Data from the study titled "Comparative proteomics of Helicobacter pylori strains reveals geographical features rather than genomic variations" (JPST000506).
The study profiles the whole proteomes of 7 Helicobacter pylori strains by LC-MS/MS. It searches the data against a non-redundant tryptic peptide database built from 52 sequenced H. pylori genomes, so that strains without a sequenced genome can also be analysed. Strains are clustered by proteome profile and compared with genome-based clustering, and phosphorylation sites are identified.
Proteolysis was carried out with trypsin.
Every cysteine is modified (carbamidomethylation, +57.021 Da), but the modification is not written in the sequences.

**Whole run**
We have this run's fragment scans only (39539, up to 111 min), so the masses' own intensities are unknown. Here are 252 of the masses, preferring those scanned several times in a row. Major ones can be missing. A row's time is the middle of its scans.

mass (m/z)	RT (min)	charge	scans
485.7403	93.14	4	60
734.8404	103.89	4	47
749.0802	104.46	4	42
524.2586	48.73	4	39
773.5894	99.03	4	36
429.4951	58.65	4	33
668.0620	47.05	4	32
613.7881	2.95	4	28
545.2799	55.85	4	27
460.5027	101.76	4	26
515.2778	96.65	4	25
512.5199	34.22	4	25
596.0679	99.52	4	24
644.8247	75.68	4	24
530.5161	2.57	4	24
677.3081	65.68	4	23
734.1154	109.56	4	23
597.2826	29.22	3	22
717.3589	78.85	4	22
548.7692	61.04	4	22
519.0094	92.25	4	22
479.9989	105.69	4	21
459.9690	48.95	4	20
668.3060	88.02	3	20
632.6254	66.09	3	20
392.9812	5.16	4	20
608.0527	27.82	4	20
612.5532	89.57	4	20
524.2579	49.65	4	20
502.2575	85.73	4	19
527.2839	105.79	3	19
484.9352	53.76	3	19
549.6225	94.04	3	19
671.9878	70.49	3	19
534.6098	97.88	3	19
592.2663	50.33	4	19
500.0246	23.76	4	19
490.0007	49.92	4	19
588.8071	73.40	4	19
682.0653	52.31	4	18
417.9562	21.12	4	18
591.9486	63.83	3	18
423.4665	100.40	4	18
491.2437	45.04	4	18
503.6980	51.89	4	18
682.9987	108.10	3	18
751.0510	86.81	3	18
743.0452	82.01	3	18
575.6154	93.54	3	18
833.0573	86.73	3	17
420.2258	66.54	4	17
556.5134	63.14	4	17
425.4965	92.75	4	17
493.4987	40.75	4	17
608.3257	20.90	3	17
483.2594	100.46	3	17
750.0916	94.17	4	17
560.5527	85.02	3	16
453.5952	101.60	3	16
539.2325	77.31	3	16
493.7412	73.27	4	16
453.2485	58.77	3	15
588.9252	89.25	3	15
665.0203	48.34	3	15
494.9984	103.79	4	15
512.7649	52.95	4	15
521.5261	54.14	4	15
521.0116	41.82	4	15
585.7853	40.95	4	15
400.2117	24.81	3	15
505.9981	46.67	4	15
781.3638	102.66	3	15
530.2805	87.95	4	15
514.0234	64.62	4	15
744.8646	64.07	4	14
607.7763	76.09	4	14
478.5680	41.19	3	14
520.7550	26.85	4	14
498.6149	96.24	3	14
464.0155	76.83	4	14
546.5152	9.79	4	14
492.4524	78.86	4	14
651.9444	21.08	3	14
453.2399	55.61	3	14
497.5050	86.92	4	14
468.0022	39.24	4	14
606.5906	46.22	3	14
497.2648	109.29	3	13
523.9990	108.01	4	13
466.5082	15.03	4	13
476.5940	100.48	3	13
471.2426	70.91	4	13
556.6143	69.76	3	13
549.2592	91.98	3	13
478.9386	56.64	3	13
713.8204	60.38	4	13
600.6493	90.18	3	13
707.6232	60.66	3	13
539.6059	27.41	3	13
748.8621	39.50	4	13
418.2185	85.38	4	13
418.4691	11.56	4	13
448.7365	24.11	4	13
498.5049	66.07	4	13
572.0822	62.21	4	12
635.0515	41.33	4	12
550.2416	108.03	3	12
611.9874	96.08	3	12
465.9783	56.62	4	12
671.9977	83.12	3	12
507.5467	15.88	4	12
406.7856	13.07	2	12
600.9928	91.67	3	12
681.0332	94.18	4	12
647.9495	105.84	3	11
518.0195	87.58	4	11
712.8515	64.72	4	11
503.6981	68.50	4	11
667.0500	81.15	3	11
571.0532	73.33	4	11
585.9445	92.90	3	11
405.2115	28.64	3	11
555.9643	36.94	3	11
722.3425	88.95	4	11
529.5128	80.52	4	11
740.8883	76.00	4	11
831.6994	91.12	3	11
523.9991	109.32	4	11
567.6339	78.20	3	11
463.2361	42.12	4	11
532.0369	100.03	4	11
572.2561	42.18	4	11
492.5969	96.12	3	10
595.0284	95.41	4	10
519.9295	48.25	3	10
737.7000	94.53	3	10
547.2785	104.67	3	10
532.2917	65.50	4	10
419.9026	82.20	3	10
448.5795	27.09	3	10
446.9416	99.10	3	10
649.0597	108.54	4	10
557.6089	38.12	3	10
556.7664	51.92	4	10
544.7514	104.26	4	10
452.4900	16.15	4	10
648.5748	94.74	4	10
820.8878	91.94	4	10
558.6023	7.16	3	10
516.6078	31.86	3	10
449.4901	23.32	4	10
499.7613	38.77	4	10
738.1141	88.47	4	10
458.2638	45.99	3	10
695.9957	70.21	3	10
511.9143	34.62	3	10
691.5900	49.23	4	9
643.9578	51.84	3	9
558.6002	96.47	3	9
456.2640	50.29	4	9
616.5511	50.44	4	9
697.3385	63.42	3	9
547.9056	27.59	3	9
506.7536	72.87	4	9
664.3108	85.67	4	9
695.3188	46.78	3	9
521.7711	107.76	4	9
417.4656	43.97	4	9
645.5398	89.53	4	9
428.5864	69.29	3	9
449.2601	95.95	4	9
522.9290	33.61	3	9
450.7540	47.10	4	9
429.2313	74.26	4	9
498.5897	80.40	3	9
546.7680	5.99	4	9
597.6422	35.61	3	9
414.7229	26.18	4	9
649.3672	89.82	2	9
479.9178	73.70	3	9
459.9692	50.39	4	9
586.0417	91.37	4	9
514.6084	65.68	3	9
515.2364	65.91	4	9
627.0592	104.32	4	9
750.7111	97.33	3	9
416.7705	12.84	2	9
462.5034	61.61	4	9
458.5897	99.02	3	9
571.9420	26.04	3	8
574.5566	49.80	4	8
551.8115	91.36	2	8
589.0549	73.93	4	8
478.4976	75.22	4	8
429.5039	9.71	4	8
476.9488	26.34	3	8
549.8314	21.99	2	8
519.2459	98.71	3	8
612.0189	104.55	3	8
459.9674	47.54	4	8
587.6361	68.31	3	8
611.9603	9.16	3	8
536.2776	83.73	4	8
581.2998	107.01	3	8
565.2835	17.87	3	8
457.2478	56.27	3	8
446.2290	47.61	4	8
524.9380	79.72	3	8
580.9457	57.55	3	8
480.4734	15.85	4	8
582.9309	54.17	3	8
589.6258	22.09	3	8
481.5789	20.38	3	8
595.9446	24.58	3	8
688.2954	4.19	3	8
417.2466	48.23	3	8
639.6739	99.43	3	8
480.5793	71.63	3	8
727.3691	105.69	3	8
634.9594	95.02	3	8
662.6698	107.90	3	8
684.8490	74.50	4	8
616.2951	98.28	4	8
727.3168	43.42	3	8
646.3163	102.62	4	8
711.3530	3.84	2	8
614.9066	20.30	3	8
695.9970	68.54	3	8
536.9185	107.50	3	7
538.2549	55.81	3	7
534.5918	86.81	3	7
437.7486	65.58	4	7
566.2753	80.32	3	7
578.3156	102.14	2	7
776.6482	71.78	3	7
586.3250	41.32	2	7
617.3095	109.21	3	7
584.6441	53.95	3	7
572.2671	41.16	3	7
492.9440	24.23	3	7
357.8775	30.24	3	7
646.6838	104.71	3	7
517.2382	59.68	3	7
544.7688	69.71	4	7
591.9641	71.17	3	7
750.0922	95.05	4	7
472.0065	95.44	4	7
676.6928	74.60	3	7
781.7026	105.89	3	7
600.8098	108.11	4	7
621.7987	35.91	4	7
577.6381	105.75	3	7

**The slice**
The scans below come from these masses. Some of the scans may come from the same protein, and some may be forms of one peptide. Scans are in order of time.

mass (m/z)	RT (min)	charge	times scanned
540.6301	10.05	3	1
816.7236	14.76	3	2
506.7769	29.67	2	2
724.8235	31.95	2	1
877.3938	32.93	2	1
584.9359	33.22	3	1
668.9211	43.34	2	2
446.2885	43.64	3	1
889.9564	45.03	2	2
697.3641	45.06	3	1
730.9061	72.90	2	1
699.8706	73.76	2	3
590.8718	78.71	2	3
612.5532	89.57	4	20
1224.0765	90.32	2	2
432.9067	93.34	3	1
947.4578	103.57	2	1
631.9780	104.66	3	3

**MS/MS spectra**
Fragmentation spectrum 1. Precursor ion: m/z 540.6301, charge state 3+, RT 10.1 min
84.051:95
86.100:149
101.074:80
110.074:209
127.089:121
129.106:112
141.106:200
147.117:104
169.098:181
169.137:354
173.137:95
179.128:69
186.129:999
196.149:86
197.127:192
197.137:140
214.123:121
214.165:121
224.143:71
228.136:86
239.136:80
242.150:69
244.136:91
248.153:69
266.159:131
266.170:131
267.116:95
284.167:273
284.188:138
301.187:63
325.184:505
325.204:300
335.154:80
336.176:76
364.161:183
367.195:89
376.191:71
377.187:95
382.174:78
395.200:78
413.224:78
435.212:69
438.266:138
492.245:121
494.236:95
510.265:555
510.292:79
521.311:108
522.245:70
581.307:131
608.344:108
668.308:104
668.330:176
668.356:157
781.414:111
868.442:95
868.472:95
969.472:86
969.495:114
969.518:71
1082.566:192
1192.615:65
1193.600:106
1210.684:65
Ions assigned: 147.117 = y1 +K | 284.167 = y2 +H | 413.224 = y3 +E | 510.265 = y4 +P | 581.307 = y5 +A | 668.330 = y6 +S | 781.414 = y7 +I | 868.442 = y8 +S | 969.495 = y9 +T | 1082.566 = y10 +L | 1210.684 = y11 +Q | 214.123 = b2 +NV | 266.159 = y2-H2O | 395.200 = y3-H2O | 492.245 = y4-H2O | 1192.615 = y11-H2O | 1193.600 = y11-NH3 | 186.129 = a2 | 325.184 = int. PVQ | 364.161 = int. PEH | 438.266 = int. PVQL | 110.074 = imm H
Leading candidate: NVPVQLTSISAPEHK, high, 99%

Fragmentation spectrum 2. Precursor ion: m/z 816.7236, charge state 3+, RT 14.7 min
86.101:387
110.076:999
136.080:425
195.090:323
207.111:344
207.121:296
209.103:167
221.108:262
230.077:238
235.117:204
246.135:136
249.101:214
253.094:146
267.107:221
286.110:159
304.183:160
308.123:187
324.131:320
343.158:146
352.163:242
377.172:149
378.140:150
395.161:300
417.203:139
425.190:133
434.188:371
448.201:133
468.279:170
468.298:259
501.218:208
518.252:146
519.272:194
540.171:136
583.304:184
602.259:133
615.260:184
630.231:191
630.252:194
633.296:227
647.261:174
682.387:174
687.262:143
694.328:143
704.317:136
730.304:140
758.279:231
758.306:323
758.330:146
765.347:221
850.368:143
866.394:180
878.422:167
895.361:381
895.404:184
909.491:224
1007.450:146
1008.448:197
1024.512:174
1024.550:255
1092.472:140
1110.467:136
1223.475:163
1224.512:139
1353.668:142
Ions assigned: 468.298 = y4 | 583.304 = y5 +D | 682.387 = y6 +V | 909.491 = y8 +NI | 1024.550 = y9 +N(+0.98) | 1353.668 = y12 +ESI | 235.117 = b2 +AY | 501.218 = b4 +EH | 630.252 = b5 +E | 758.306 = b6 +Q | 895.361 = b7 +H | 448.201 = b7 2+ | 1008.448 = b8 +I | 1224.512 = b10 +SE | 647.261 = b11-H2O 2+ | 704.317 = b12-NH3 2+ | 207.111 = a2 | 602.259 = a5 | 730.304 = a6 | 324.131 = int. DHA | 343.158 = int. IN(+0.98)N | 352.163 = int. VDH | 395.161 = int. HEQ | 417.203 = int. ISES
Leading candidate: AYEHEQHISESIN(+0.98)NIVDHAIK, fairly high, 85% or AYEHEQHISESINN(+0.98)IVDHAIK, very low, 10%

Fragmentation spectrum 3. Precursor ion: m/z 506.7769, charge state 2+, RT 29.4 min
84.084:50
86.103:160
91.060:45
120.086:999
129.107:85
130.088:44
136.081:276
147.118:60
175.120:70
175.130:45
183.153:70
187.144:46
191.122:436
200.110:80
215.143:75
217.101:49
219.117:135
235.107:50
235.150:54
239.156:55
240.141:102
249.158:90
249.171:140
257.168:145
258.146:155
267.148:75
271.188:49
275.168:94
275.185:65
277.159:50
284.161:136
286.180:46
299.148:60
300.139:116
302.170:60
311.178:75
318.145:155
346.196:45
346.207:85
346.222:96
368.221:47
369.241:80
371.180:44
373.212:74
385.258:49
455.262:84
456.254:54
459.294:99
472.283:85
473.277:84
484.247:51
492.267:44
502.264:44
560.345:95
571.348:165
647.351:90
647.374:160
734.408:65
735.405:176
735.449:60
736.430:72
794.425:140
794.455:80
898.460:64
Ions assigned: 147.118 = y1 +K | 275.168 = y2 +Q | 346.207 = y3 +A | 459.294 = y4 +L | 560.345 = y5 +T | 647.374 = y6 +S | 794.455 = y7 +F | 219.117 = b2 +AF | 130.088 = y1-NH3 | 258.146 = y2-NH3 | 191.122 = a2 | 284.161 = int. STL-H2O | 286.180 = int. TLA | 302.170 = int. STL | 373.212 = int. STLA | 84.084 = imm K-NH3
Leading candidate: AFFSTLAQK, high, 99%

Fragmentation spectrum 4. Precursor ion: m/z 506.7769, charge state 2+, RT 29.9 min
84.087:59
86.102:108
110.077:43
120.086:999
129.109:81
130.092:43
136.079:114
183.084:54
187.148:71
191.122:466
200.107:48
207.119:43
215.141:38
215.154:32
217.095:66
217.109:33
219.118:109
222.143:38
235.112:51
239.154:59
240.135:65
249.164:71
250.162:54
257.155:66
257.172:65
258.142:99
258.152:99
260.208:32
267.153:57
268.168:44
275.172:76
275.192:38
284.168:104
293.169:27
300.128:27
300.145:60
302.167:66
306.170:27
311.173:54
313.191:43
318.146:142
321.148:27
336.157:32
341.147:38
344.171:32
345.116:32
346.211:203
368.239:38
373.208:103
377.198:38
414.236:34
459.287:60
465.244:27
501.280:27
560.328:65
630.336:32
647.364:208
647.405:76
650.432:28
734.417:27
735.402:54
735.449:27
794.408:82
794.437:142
The same precursor as scan 3 and at about the same time. Recurring here: scan 3's b2, y2, y3, y4, y6 and y7.
Ions assigned: 275.172 = y2 +QK | 346.211 = y3 +A | 459.287 = y4 +L | 560.328 = y5 +T | 647.364 = y6 +S | 794.437 = y7 +F | 219.118 = b2 +AF | 257.155 = y2-H2O | 258.142 = y2-NH3 | 630.336 = y6-NH3 | 191.122 = a2 | 302.167 = int. STL | 313.191 = int. LAQ | 318.146 = int. FST-H2O | 336.157 = int. FST | 373.208 = int. STLA | 414.236 = int. TLAQ
Leading candidate: AFFSTLAQK, high, 99%

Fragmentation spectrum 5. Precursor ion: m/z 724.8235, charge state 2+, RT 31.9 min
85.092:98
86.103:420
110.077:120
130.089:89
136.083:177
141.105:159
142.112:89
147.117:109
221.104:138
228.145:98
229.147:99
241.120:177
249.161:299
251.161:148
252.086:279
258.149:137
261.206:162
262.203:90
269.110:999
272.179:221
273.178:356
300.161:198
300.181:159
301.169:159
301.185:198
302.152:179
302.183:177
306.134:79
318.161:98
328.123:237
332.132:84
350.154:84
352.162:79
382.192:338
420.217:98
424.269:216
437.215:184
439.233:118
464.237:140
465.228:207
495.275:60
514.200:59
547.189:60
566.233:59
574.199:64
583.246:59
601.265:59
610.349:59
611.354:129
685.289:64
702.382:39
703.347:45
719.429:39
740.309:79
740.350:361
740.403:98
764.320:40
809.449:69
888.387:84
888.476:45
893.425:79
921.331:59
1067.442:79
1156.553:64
Ions assigned: 147.117 = y1 +K | 439.233 = y3 +YE | 740.350 = y6 +PGF | 1067.442 = y9 +PDD | 269.110 = b2 +MH | 382.192 = b3 +I | 130.089 = y1-NH3 | 258.149 = y2-H2O | 241.120 = a2 | 302.152 = int. PGF
Leading candidate: MHIPDDPGFYEK, fairly high, 90%

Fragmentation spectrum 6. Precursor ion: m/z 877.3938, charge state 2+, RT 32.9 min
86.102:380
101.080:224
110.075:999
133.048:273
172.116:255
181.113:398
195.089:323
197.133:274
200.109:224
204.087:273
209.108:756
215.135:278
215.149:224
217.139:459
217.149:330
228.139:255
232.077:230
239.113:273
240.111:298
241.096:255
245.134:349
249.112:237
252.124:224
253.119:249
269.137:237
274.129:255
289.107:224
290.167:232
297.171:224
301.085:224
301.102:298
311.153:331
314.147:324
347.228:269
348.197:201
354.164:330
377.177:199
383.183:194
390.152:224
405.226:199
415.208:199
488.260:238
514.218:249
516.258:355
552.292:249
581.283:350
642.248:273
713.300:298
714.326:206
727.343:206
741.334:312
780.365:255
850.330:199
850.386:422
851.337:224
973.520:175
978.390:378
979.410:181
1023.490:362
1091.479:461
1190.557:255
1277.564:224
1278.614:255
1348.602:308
Ions assigned: 642.248 = y5 | 713.300 = y6 +A | 850.330 = y7 +H | 978.390 = y8 +Q | 1091.479 = y9 +L | 1190.557 = y10 +V | 1277.564 = y11 +S | 1348.602 = y12 +A | 245.134 = b2 +MI | 1023.490 = b9-NH3 | 217.139 = a2 | 377.177 = a3 | 851.337 = y7 isotope | 979.410 = y8 isotope
Leading candidate: MICASVLQHAYCGSR selected as M+1, high, 99%

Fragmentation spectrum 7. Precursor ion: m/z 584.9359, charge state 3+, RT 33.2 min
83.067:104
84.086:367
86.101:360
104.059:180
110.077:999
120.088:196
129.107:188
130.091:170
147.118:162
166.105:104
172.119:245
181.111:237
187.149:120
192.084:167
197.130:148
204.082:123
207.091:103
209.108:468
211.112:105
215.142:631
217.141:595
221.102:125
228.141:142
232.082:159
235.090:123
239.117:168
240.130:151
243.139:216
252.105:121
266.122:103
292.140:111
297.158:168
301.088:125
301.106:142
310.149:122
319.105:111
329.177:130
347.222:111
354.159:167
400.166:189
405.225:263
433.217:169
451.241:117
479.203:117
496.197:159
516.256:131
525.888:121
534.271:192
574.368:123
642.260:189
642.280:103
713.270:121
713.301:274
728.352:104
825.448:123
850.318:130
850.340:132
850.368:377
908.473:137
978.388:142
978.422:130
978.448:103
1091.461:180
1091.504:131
Ions assigned: 479.203 = y4 | 642.260 = y5 +Y | 713.301 = y6 +A | 850.368 = y7 +H | 978.422 = y8 +Q | 1091.504 = y9 +L | 217.141 = a2
Leading candidate: MICASVLQHAYCGSR, fairly high, 90%

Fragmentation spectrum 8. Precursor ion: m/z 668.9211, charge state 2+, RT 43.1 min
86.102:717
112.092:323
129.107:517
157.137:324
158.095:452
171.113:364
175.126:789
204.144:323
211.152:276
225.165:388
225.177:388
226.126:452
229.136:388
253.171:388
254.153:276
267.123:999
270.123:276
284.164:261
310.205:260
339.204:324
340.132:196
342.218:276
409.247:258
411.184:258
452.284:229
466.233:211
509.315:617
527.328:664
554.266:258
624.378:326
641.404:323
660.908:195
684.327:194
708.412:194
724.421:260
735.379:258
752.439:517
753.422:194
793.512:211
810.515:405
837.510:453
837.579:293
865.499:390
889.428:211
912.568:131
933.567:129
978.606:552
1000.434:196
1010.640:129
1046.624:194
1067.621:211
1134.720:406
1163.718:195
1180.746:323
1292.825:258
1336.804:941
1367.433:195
Ions assigned: 810.515 = y7 | 1010.640 = y9 +VT | 1180.746 = y11 +LG | 527.328 = b5 | 624.378 = b6 +P | 752.439 = b7 +Q | 978.606 = b9 +II | 158.095 = y1-NH3 | 342.218 = y3-NH3 | 1163.718 = y11-NH3 | 253.171 = b2-NH3 | 409.247 = b4-NH3 | 509.315 = b5-H2O | 339.204 = int. PQI | 452.284 = int. PQII
Leading candidate: RLGVTPQIILAR, high, 99%

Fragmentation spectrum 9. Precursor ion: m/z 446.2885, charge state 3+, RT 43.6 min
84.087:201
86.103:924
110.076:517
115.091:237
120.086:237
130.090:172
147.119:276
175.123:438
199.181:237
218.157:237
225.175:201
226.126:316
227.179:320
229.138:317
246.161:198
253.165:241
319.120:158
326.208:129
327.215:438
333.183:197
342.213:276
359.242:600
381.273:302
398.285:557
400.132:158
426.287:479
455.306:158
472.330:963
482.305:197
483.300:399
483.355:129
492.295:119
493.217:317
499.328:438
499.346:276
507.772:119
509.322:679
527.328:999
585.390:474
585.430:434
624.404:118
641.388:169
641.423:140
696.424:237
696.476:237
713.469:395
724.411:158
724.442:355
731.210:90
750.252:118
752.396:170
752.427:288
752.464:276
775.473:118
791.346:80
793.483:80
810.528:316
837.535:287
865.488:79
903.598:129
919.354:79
Same neutral mass as scan 8, in a different charge state. Recurring here: that scan's b5, b7 and y7.
Ions assigned: 175.123 = y1 +R | 246.161 = y2 +A | 359.242 = y3 +L | 472.330 = y4 +I | 585.390 = y5 +I | 713.469 = y6 +Q | 810.528 = y7 +P | 327.215 = b3 +RLG | 426.287 = b4 +V | 527.328 = b5 +T | 624.404 = b6 +P | 752.427 = b7 +Q | 229.138 = y2-NH3 | 342.213 = y3-NH3 | 455.306 = y4-NH3 | 696.424 = y6-NH3 | 793.483 = y7-NH3 | 253.165 = b2-NH3 | 509.322 = b5-H2O | 398.285 = a4 | 499.346 = a5 | 724.442 = a7 | 199.181 = int. II-CO | 227.179 = int. II
Leading candidate: RLGVTPQIILAR, high, 99%

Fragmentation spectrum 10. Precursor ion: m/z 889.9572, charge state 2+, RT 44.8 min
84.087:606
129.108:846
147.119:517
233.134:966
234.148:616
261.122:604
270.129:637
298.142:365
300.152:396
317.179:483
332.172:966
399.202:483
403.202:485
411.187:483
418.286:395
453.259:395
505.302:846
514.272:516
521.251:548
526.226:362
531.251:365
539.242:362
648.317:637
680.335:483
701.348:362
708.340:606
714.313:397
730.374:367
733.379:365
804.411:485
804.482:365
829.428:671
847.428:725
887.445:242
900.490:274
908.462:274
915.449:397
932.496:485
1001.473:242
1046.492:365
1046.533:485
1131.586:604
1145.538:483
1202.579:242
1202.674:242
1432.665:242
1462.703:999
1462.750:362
Ions assigned: 234.148 = y2 +SK | 505.302 = y5 +SAL | 932.496 = y9 | 1131.586 = y11 +AQ | 1202.674 = y12 +A | 1462.750 = y14 +PY | 317.179 = b3 +KST | 648.317 = b6 +PYA | 847.428 = b8 +AQ | 1046.533 = b10 +QA | 1432.665 = b14 | 915.449 = y9-NH3 | 300.152 = b3-NH3 | 701.348 = b7-H2O | 829.428 = b8-H2O | 708.340 = b14-NH3 2+ | 399.202 = int. AAQQ | 403.202 = int. PYAA | 531.251 = int. PYAAQ
Leading candidate: KSTPYAAQQAVESALSK, high, 99%

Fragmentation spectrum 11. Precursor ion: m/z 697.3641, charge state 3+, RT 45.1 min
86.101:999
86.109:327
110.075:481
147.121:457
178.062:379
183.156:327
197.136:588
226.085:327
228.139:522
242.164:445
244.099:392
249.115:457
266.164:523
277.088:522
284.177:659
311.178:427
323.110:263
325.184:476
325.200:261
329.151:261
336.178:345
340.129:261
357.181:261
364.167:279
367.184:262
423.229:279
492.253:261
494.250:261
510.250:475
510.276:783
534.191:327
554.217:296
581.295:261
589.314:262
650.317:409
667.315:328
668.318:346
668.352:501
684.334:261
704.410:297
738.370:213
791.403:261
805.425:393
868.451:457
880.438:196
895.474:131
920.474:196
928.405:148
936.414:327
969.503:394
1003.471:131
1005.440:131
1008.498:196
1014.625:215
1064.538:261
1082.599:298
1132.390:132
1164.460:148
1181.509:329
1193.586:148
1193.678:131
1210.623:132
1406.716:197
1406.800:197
Relative to scan 1, the neutral mass is about 470.20 Da heavier. Shared peaks include scan 1's y4, y5, y8 and y9. Shifted by that mass: scan 1's b2 to 684.334 (b6 here).
Ions assigned: 284.177 = y2 +HK | 510.276 = y4 +PE | 581.295 = y5 +A | 668.352 = y6 +S | 868.451 = y8 +SI | 969.503 = y9 +T | 1082.599 = y10 +L | 1210.623 = y11 +Q | 1406.800 = y13 +PV | 228.139 = b2 +LN | 357.181 = b3 +E | 684.334 = b6 +NNV | 880.438 = b8 +PV | 1008.498 = b9 +Q | 266.164 = y2-H2O | 492.253 = y4-H2O | 650.317 = y6-H2O | 1064.538 = y10-H2O | 1193.586 = y11-NH3 | 667.315 = b6-NH3 | 311.178 = int. NVP | 325.184 = int. PVQ | 364.167 = int. PEH | 110.075 = imm H
Leading candidate: LNENNVPVQLTSISAPEHK, high, 99%

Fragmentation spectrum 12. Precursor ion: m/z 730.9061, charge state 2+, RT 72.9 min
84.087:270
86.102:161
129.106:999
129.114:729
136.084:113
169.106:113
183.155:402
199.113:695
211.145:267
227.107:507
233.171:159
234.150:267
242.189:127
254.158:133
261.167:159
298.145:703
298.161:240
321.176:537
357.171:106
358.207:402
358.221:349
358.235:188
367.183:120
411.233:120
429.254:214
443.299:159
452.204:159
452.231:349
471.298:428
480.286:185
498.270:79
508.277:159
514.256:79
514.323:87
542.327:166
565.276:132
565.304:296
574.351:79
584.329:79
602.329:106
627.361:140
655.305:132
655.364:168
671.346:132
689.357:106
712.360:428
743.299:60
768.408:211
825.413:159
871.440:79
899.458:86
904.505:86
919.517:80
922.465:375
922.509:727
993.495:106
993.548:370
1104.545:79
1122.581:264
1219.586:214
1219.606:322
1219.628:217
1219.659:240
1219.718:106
Ions assigned: 234.150 = y2 +SK | 321.176 = y3 +S | 452.204 = y4 +M | 565.304 = y5 +L | 712.360 = y6 +F | 922.509 = y8 +PI | 993.548 = y9 +A | 1122.581 = y10 +E | 1219.628 = y11 +P | 242.189 = b2 +LK | 904.505 = y8-H2O | 1104.545 = y10-H2O | 298.145 = int. PEA | 358.207 = int. PIF | 429.254 = int. APIF | 471.298 = int. PIFL | 508.277 = int. PEAPI | 602.329 = int. PIFLM
Leading candidate: LKPEAPIFLMSSK, high, 99%

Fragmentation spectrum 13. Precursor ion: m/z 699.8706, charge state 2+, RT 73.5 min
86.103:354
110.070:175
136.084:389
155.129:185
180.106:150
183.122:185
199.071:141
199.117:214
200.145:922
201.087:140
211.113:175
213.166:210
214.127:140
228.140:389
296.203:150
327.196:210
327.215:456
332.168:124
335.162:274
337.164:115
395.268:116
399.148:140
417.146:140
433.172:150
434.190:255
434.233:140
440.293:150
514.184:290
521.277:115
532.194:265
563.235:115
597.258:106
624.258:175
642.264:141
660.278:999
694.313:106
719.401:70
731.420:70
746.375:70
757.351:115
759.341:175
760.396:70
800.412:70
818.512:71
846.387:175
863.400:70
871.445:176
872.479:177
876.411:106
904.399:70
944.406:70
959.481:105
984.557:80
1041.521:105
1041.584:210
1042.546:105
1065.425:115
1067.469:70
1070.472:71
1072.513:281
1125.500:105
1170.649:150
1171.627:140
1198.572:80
Ions assigned: 434.190 = y4 | 563.235 = y5 +E | 660.278 = y6 +P | 759.341 = y7 +V | 846.387 = y8 +S | 959.481 = y9 +L | 1072.513 = y10 +L | 1171.627 = y11 +V | 228.140 = b2 +NI | 327.196 = b3 +V | 440.293 = b4 +L | 417.146 = y4-NH3 | 642.264 = y6-H2O | 211.113 = b2-NH3 | 818.512 = b8-H2O | 200.145 = a2 | 399.148 = int. PEGD | 514.184 = int. PEGDD
Leading candidate: NIVLLSVPEGDDK, high, 99%

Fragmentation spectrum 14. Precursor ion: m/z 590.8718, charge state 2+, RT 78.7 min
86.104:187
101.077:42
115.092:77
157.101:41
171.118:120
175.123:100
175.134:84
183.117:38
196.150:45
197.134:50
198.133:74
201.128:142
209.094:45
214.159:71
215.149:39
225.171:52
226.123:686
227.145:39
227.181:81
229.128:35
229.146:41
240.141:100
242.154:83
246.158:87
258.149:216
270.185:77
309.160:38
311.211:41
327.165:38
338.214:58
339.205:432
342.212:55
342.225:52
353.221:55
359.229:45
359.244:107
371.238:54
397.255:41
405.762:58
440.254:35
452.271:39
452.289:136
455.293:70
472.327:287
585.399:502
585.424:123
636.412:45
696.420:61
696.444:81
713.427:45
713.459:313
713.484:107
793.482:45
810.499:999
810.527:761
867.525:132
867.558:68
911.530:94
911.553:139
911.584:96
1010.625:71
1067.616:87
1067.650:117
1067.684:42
Compared with scan 8, the neutral mass is about 156.10 Da lighter. Recurring here: that scan's y7 and y9. Shifted by that mass: that scan's b5 to 371.238 (b4 here).
Ions assigned: 175.123 = y1 +R | 246.158 = y2 +A | 359.244 = y3 +L | 472.327 = y4 +I | 585.399 = y5 +I | 713.459 = y6 +Q | 810.527 = y7 +P | 405.762 = y7 2+ | 911.553 = y8 +T | 1010.625 = y9 +V | 1067.650 = y10 +G | 171.118 = b2 +LG | 270.185 = b3 +V | 371.238 = b4 +T | 229.128 = y2-NH3 | 342.212 = y3-NH3 | 455.293 = y4-NH3 | 696.444 = y6-NH3 | 793.482 = y7-NH3 | 397.255 = y7-NH3 2+ | 353.221 = b4-H2O | 240.141 = int. GVT-H2O | 258.149 = int. GVT | 309.160 = int. TPQ-H2O | 327.165 = int. TPQ | 339.205 = int. PQI | 440.254 = int. TPQI | 452.289 = int. PQII | 636.412 = int. PQIILA
Leading candidate: LGVTPQIILAR, high, 99%

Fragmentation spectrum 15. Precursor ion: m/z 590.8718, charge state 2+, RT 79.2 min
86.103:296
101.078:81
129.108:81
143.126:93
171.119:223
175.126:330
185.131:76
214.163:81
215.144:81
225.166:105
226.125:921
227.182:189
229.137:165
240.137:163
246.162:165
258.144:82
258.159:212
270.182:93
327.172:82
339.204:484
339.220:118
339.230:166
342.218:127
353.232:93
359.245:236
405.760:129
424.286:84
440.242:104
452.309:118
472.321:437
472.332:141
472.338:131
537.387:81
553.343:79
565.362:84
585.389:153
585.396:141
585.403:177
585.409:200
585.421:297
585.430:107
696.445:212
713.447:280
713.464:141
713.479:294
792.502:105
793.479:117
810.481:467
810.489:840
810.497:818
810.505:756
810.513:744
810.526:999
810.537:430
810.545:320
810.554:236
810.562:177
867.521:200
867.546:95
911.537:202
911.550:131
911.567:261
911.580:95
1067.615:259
The same precursor as scan 14. Recurring here: scan 14's y2, y3, y4, y5, y6, y7, y7 2+ and y8.
Ions assigned: 246.162 = y2 +AR | 359.245 = y3 +L | 472.321 = y4 +I | 585.409 = y5 +I | 713.464 = y6 +Q | 810.526 = y7 +P | 405.760 = y7 2+ | 911.567 = y8 +T | 1067.615 = y10 +GV | 171.119 = b2 +LG | 270.182 = b3 +V | 229.137 = y2-NH3 | 342.218 = y3-NH3 | 696.445 = y6-NH3 | 793.479 = y7-NH3 | 353.232 = b4-H2O | 240.137 = int. GVT-H2O | 258.144 = int. GVT | 327.172 = int. TPQ | 339.204 = int. PQI
Leading candidate: LGVTPQIILAR, high, 99%

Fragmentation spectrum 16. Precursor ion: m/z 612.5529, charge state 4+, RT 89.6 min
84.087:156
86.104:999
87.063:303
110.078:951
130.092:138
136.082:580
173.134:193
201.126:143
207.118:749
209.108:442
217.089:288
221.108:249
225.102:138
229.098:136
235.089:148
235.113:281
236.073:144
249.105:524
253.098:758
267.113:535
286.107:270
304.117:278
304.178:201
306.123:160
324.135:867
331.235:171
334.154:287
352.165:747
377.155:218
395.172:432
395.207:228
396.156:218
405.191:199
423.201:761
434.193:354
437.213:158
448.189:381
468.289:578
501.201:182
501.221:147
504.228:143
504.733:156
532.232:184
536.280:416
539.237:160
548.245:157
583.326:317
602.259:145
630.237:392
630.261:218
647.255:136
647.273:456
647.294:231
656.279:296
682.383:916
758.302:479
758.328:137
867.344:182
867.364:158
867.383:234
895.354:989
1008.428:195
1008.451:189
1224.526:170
Relative to scan 2, this peptide measures about 0.97 Da lighter. The peaks in common include scan 2's b2, b5, b6, b7, b8, b10, y4 and y6.
Ions assigned: 331.235 = y3 +AIK | 468.289 = y4 +H | 583.326 = y5 +D | 682.383 = y6 +V | 235.113 = b2 +AY | 501.201 = b4 +EH | 630.261 = b5 +E | 758.302 = b6 +Q | 895.354 = b7 +H | 448.189 = b7 2+ | 1008.451 = b8 +I | 504.733 = b8 2+ | 548.245 = b9 2+ +S | 1224.526 = b10 +E | 656.279 = b11 2+ +S | 217.089 = b2-H2O | 539.237 = b9-H2O 2+ | 647.273 = b11-H2O 2+ | 207.118 = a2 | 602.259 = a5 | 867.364 = a7 | 286.107 = int. SES-H2O | 304.117 = int. SES | 324.135 = int. DHA | 352.165 = int. VDH | 377.155 = int. HEQ-H2O | 395.172 = int. HEQ | 396.156 = int. EHE | 423.201 = int. VDHA | 437.213 = int. DHAI | 532.232 = int. HEQH
Leading candidate: AYEHEQHISESINNIVDHAIK, high, 99%

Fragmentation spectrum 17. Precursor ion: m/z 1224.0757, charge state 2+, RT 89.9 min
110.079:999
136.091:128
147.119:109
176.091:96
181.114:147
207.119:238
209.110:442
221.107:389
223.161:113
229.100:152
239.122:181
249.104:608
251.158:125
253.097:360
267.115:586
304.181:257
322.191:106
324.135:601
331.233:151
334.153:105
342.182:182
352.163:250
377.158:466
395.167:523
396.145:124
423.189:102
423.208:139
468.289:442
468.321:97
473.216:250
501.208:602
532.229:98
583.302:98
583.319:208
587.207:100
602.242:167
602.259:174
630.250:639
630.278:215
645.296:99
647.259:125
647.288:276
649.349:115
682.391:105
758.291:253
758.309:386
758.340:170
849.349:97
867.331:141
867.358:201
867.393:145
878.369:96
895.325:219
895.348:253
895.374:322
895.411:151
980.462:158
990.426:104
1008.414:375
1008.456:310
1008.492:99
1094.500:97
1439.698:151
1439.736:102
Same neutral mass as scan 16, at another charge and at about the same time. The peaks in common include scan 16's b5, b6, b7, b8, y3, y4, y5 and y6.
Ions assigned: 331.233 = y3 +AIK | 468.289 = y4 +H | 583.319 = y5 +D | 682.391 = y6 +V | 1439.736 = y13 | 501.208 = b4 | 630.250 = b5 +E | 758.309 = b6 +Q | 895.374 = b7 +H | 1008.456 = b8 +I | 1094.500 = b19 2+ | 647.288 = b11-H2O 2+ | 473.216 = a4 | 602.259 = a5 | 980.462 = a8 | 322.191 = int. HAI | 342.182 = int. INN | 352.163 = int. VDH | 377.158 = int. HEQ-H2O | 395.167 = int. HEQ | 396.145 = int. EHE | 532.229 = int. HEQH
Leading candidate: AYEHEQHISESINNIVDHAIK, high, 99%

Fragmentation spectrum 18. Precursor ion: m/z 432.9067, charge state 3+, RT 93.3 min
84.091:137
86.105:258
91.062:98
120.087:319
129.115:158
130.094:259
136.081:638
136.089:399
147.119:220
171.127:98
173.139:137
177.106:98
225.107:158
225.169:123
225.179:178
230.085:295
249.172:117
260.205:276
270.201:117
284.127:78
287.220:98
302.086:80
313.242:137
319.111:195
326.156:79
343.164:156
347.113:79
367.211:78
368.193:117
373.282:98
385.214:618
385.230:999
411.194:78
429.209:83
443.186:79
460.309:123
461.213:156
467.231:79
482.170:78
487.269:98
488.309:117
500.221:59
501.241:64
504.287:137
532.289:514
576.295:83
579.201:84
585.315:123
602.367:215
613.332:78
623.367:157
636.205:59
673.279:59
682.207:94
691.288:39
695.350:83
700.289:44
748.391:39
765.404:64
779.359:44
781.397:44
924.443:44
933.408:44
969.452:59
Ions assigned: 260.205 = y2 +LK | 373.282 = y3 +L | 488.309 = y4 +D | 602.367 = y5 +N | 765.404 = y6 +Y | 270.201 = b2 +RI | 385.214 = b3 +D | 532.289 = b4 +F | 695.350 = b5 +Y | 924.443 = b7 +ND | 585.315 = y5-NH3 | 748.391 = y6-NH3 | 367.211 = b3-H2O | 368.193 = b3-NH3 | 129.115 = a1 | 504.287 = a4 | 343.164 = int. NDL
Leading candidate: RIDFYNDLLK, high, 99%

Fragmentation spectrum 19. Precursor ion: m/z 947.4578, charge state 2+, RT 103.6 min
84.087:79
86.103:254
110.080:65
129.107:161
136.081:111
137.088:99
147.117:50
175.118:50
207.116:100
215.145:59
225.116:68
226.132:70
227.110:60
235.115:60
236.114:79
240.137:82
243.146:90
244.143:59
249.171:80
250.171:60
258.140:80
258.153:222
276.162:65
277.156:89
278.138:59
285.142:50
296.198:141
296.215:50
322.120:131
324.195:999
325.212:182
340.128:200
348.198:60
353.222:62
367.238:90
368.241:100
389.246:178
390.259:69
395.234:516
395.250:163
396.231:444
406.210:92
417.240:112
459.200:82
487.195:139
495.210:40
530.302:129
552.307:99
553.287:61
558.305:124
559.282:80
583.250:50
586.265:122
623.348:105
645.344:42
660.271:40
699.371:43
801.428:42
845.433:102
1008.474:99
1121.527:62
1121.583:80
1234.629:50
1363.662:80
Ions assigned: 175.118 = y1 +R | 417.240 = y3 +LE | 645.344 = y5 +ID | 845.433 = y7 +AE | 1008.474 = y8 +Y | 1121.583 = y9 +L | 1234.629 = y10 +I | 1363.662 = y11 +E | 660.271 = b6 | 552.307 = y9-H2O 2+
Leading candidate: ASDKEEILYAEIDLER, fairly high, 90%

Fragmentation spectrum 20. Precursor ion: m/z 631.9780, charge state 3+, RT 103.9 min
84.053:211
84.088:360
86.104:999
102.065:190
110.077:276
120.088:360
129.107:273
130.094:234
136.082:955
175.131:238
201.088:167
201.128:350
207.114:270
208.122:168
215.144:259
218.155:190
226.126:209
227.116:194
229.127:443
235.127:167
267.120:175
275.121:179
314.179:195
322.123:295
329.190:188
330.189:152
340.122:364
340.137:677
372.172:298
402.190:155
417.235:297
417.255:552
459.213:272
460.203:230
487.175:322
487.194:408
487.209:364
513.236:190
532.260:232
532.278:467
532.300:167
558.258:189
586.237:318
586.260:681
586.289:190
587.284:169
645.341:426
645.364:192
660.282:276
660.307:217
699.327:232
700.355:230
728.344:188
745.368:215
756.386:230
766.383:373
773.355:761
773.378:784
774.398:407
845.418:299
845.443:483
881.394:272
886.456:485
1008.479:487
Same neutral mass as scan 19, in a different charge state and at about the same time. The peaks in common include that scan's b6, y7 and y8.
Ions assigned: 417.255 = y3 +LER | 532.278 = y4 +D | 645.364 = y5 +I | 774.398 = y6 +E | 845.443 = y7 +A | 1008.479 = y8 +Y | 402.190 = b4 | 660.282 = b6 +EE | 773.378 = b7 +I | 886.456 = b8 +L | 314.179 = y5-H2O 2+ | 756.386 = y6-H2O | 513.236 = b5-H2O | 322.123 = b6-NH3 2+ | 745.368 = a7 | 460.203 = int. SDKE
Leading candidate: ASDKEEILYAEIDLER, high, 99%
Apparently also in the isolation window: DSHFVILAEDGNTFEAK/3 at m/z 631.64, with 218.155 = y2 | 340.122 = b3 | 487.194 = b4 | 586.260 = b5 | 766.383 = y7 | 881.394 = y8

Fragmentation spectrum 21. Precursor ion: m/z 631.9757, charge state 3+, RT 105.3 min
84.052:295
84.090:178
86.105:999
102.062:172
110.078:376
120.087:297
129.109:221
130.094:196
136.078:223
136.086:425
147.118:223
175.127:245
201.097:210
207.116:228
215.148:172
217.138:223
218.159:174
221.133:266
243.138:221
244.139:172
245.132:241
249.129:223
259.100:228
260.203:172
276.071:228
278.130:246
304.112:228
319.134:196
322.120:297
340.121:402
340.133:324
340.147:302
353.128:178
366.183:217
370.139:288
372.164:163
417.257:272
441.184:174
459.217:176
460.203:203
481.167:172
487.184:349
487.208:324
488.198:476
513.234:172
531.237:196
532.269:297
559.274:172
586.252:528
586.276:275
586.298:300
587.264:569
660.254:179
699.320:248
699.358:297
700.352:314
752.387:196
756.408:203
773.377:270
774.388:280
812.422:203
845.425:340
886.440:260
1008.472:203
The same precursor as scan 20. The peaks in common include that scan's b7, b8, y4, y6, y7 and y8.
Ions assigned: 532.269 = y4 | 774.388 = y6 +EI | 845.425 = y7 +A | 1008.472 = y8 +Y | 531.237 = b5 | 773.377 = b7 +EI | 886.440 = b8 +L | 513.234 = b5-H2O | 322.120 = b6-NH3 2+ | 129.109 = imm R | 136.078 = imm Y
Leading candidate: ASDKEEILYAEIDLER, fairly high, 90%

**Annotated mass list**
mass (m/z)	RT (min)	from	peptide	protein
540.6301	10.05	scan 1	NVPVQLTSISAPEHK	ftnA
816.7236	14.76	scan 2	AYEHEQHISESIN(+0.98)NIVDHAIK (site uncertain)	ftnA
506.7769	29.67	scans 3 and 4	AFFSTLAQK	a variant or close relative of N-carbamoylputrescine amidase (A0A0L0PBC8)
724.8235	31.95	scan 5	MHIPDDPGFYEK	N-carbamoylputrescine amidase (A0A0L0PBC8)
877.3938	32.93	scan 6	MICASVLQHAYCGSR selected as M+1	N-carbamoylputrescine amidase (A0A0L0PBC8)
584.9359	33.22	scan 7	MICASVLQHAYCGSR	N-carbamoylputrescine amidase (A0A0L0PBC8)
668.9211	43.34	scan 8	RLGVTPQIILAR	pyrG
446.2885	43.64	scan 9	RLGVTPQIILAR	pyrG
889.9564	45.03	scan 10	KSTPYAAQQAVESALSK	rpsK
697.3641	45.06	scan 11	LNENNVPVQLTSISAPEHK	ftnA
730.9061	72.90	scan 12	LKPEAPIFLMSSK	hypB
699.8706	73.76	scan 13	NIVLLSVPEGDDK	hypB
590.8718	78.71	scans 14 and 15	LGVTPQIILAR	pyrG
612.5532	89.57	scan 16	AYEHEQHISESINNIVDHAIK	ftnA
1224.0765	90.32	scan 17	AYEHEQHISESINNIVDHAIK	ftnA
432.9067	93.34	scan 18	RIDFYNDLLK	N-carbamoylputrescine amidase (A0A0L0PBC8)
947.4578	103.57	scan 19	ASDKEEILYAEIDLER	N-carbamoylputrescine amidase (A0A0L0PBC8)
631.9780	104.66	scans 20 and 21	ASDKEEILYAEIDLER	N-carbamoylputrescine amidase (A0A0L0PBC8)

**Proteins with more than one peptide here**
- Scans 1, 2, 11, 16 and 17: 3 peptides of Bacterial non-heme ferritin (ftnA, P52093). These scans cover residues 61-79 and 90-110 of its 167 residues.
- Scans 3, 4, 5, 6, 7, 18, 19, 20 and 21: 5 peptides of N-carbamoylputrescine amidase (C2842_03870, A0A0L0PBC8) or of its close relatives.
- Scans 8, 9, 14 and 15: 2 peptides of CTP synthase (pyrG, O25116). These scans cover residues 201-212 of its 538 residues.
- Scans 12 and 13: 2 peptides of Hydrogenase/urease maturation factor HypB (hypB, Q9ZKU8). These scans cover residues 153-165 and 204-216 of its 242 residues.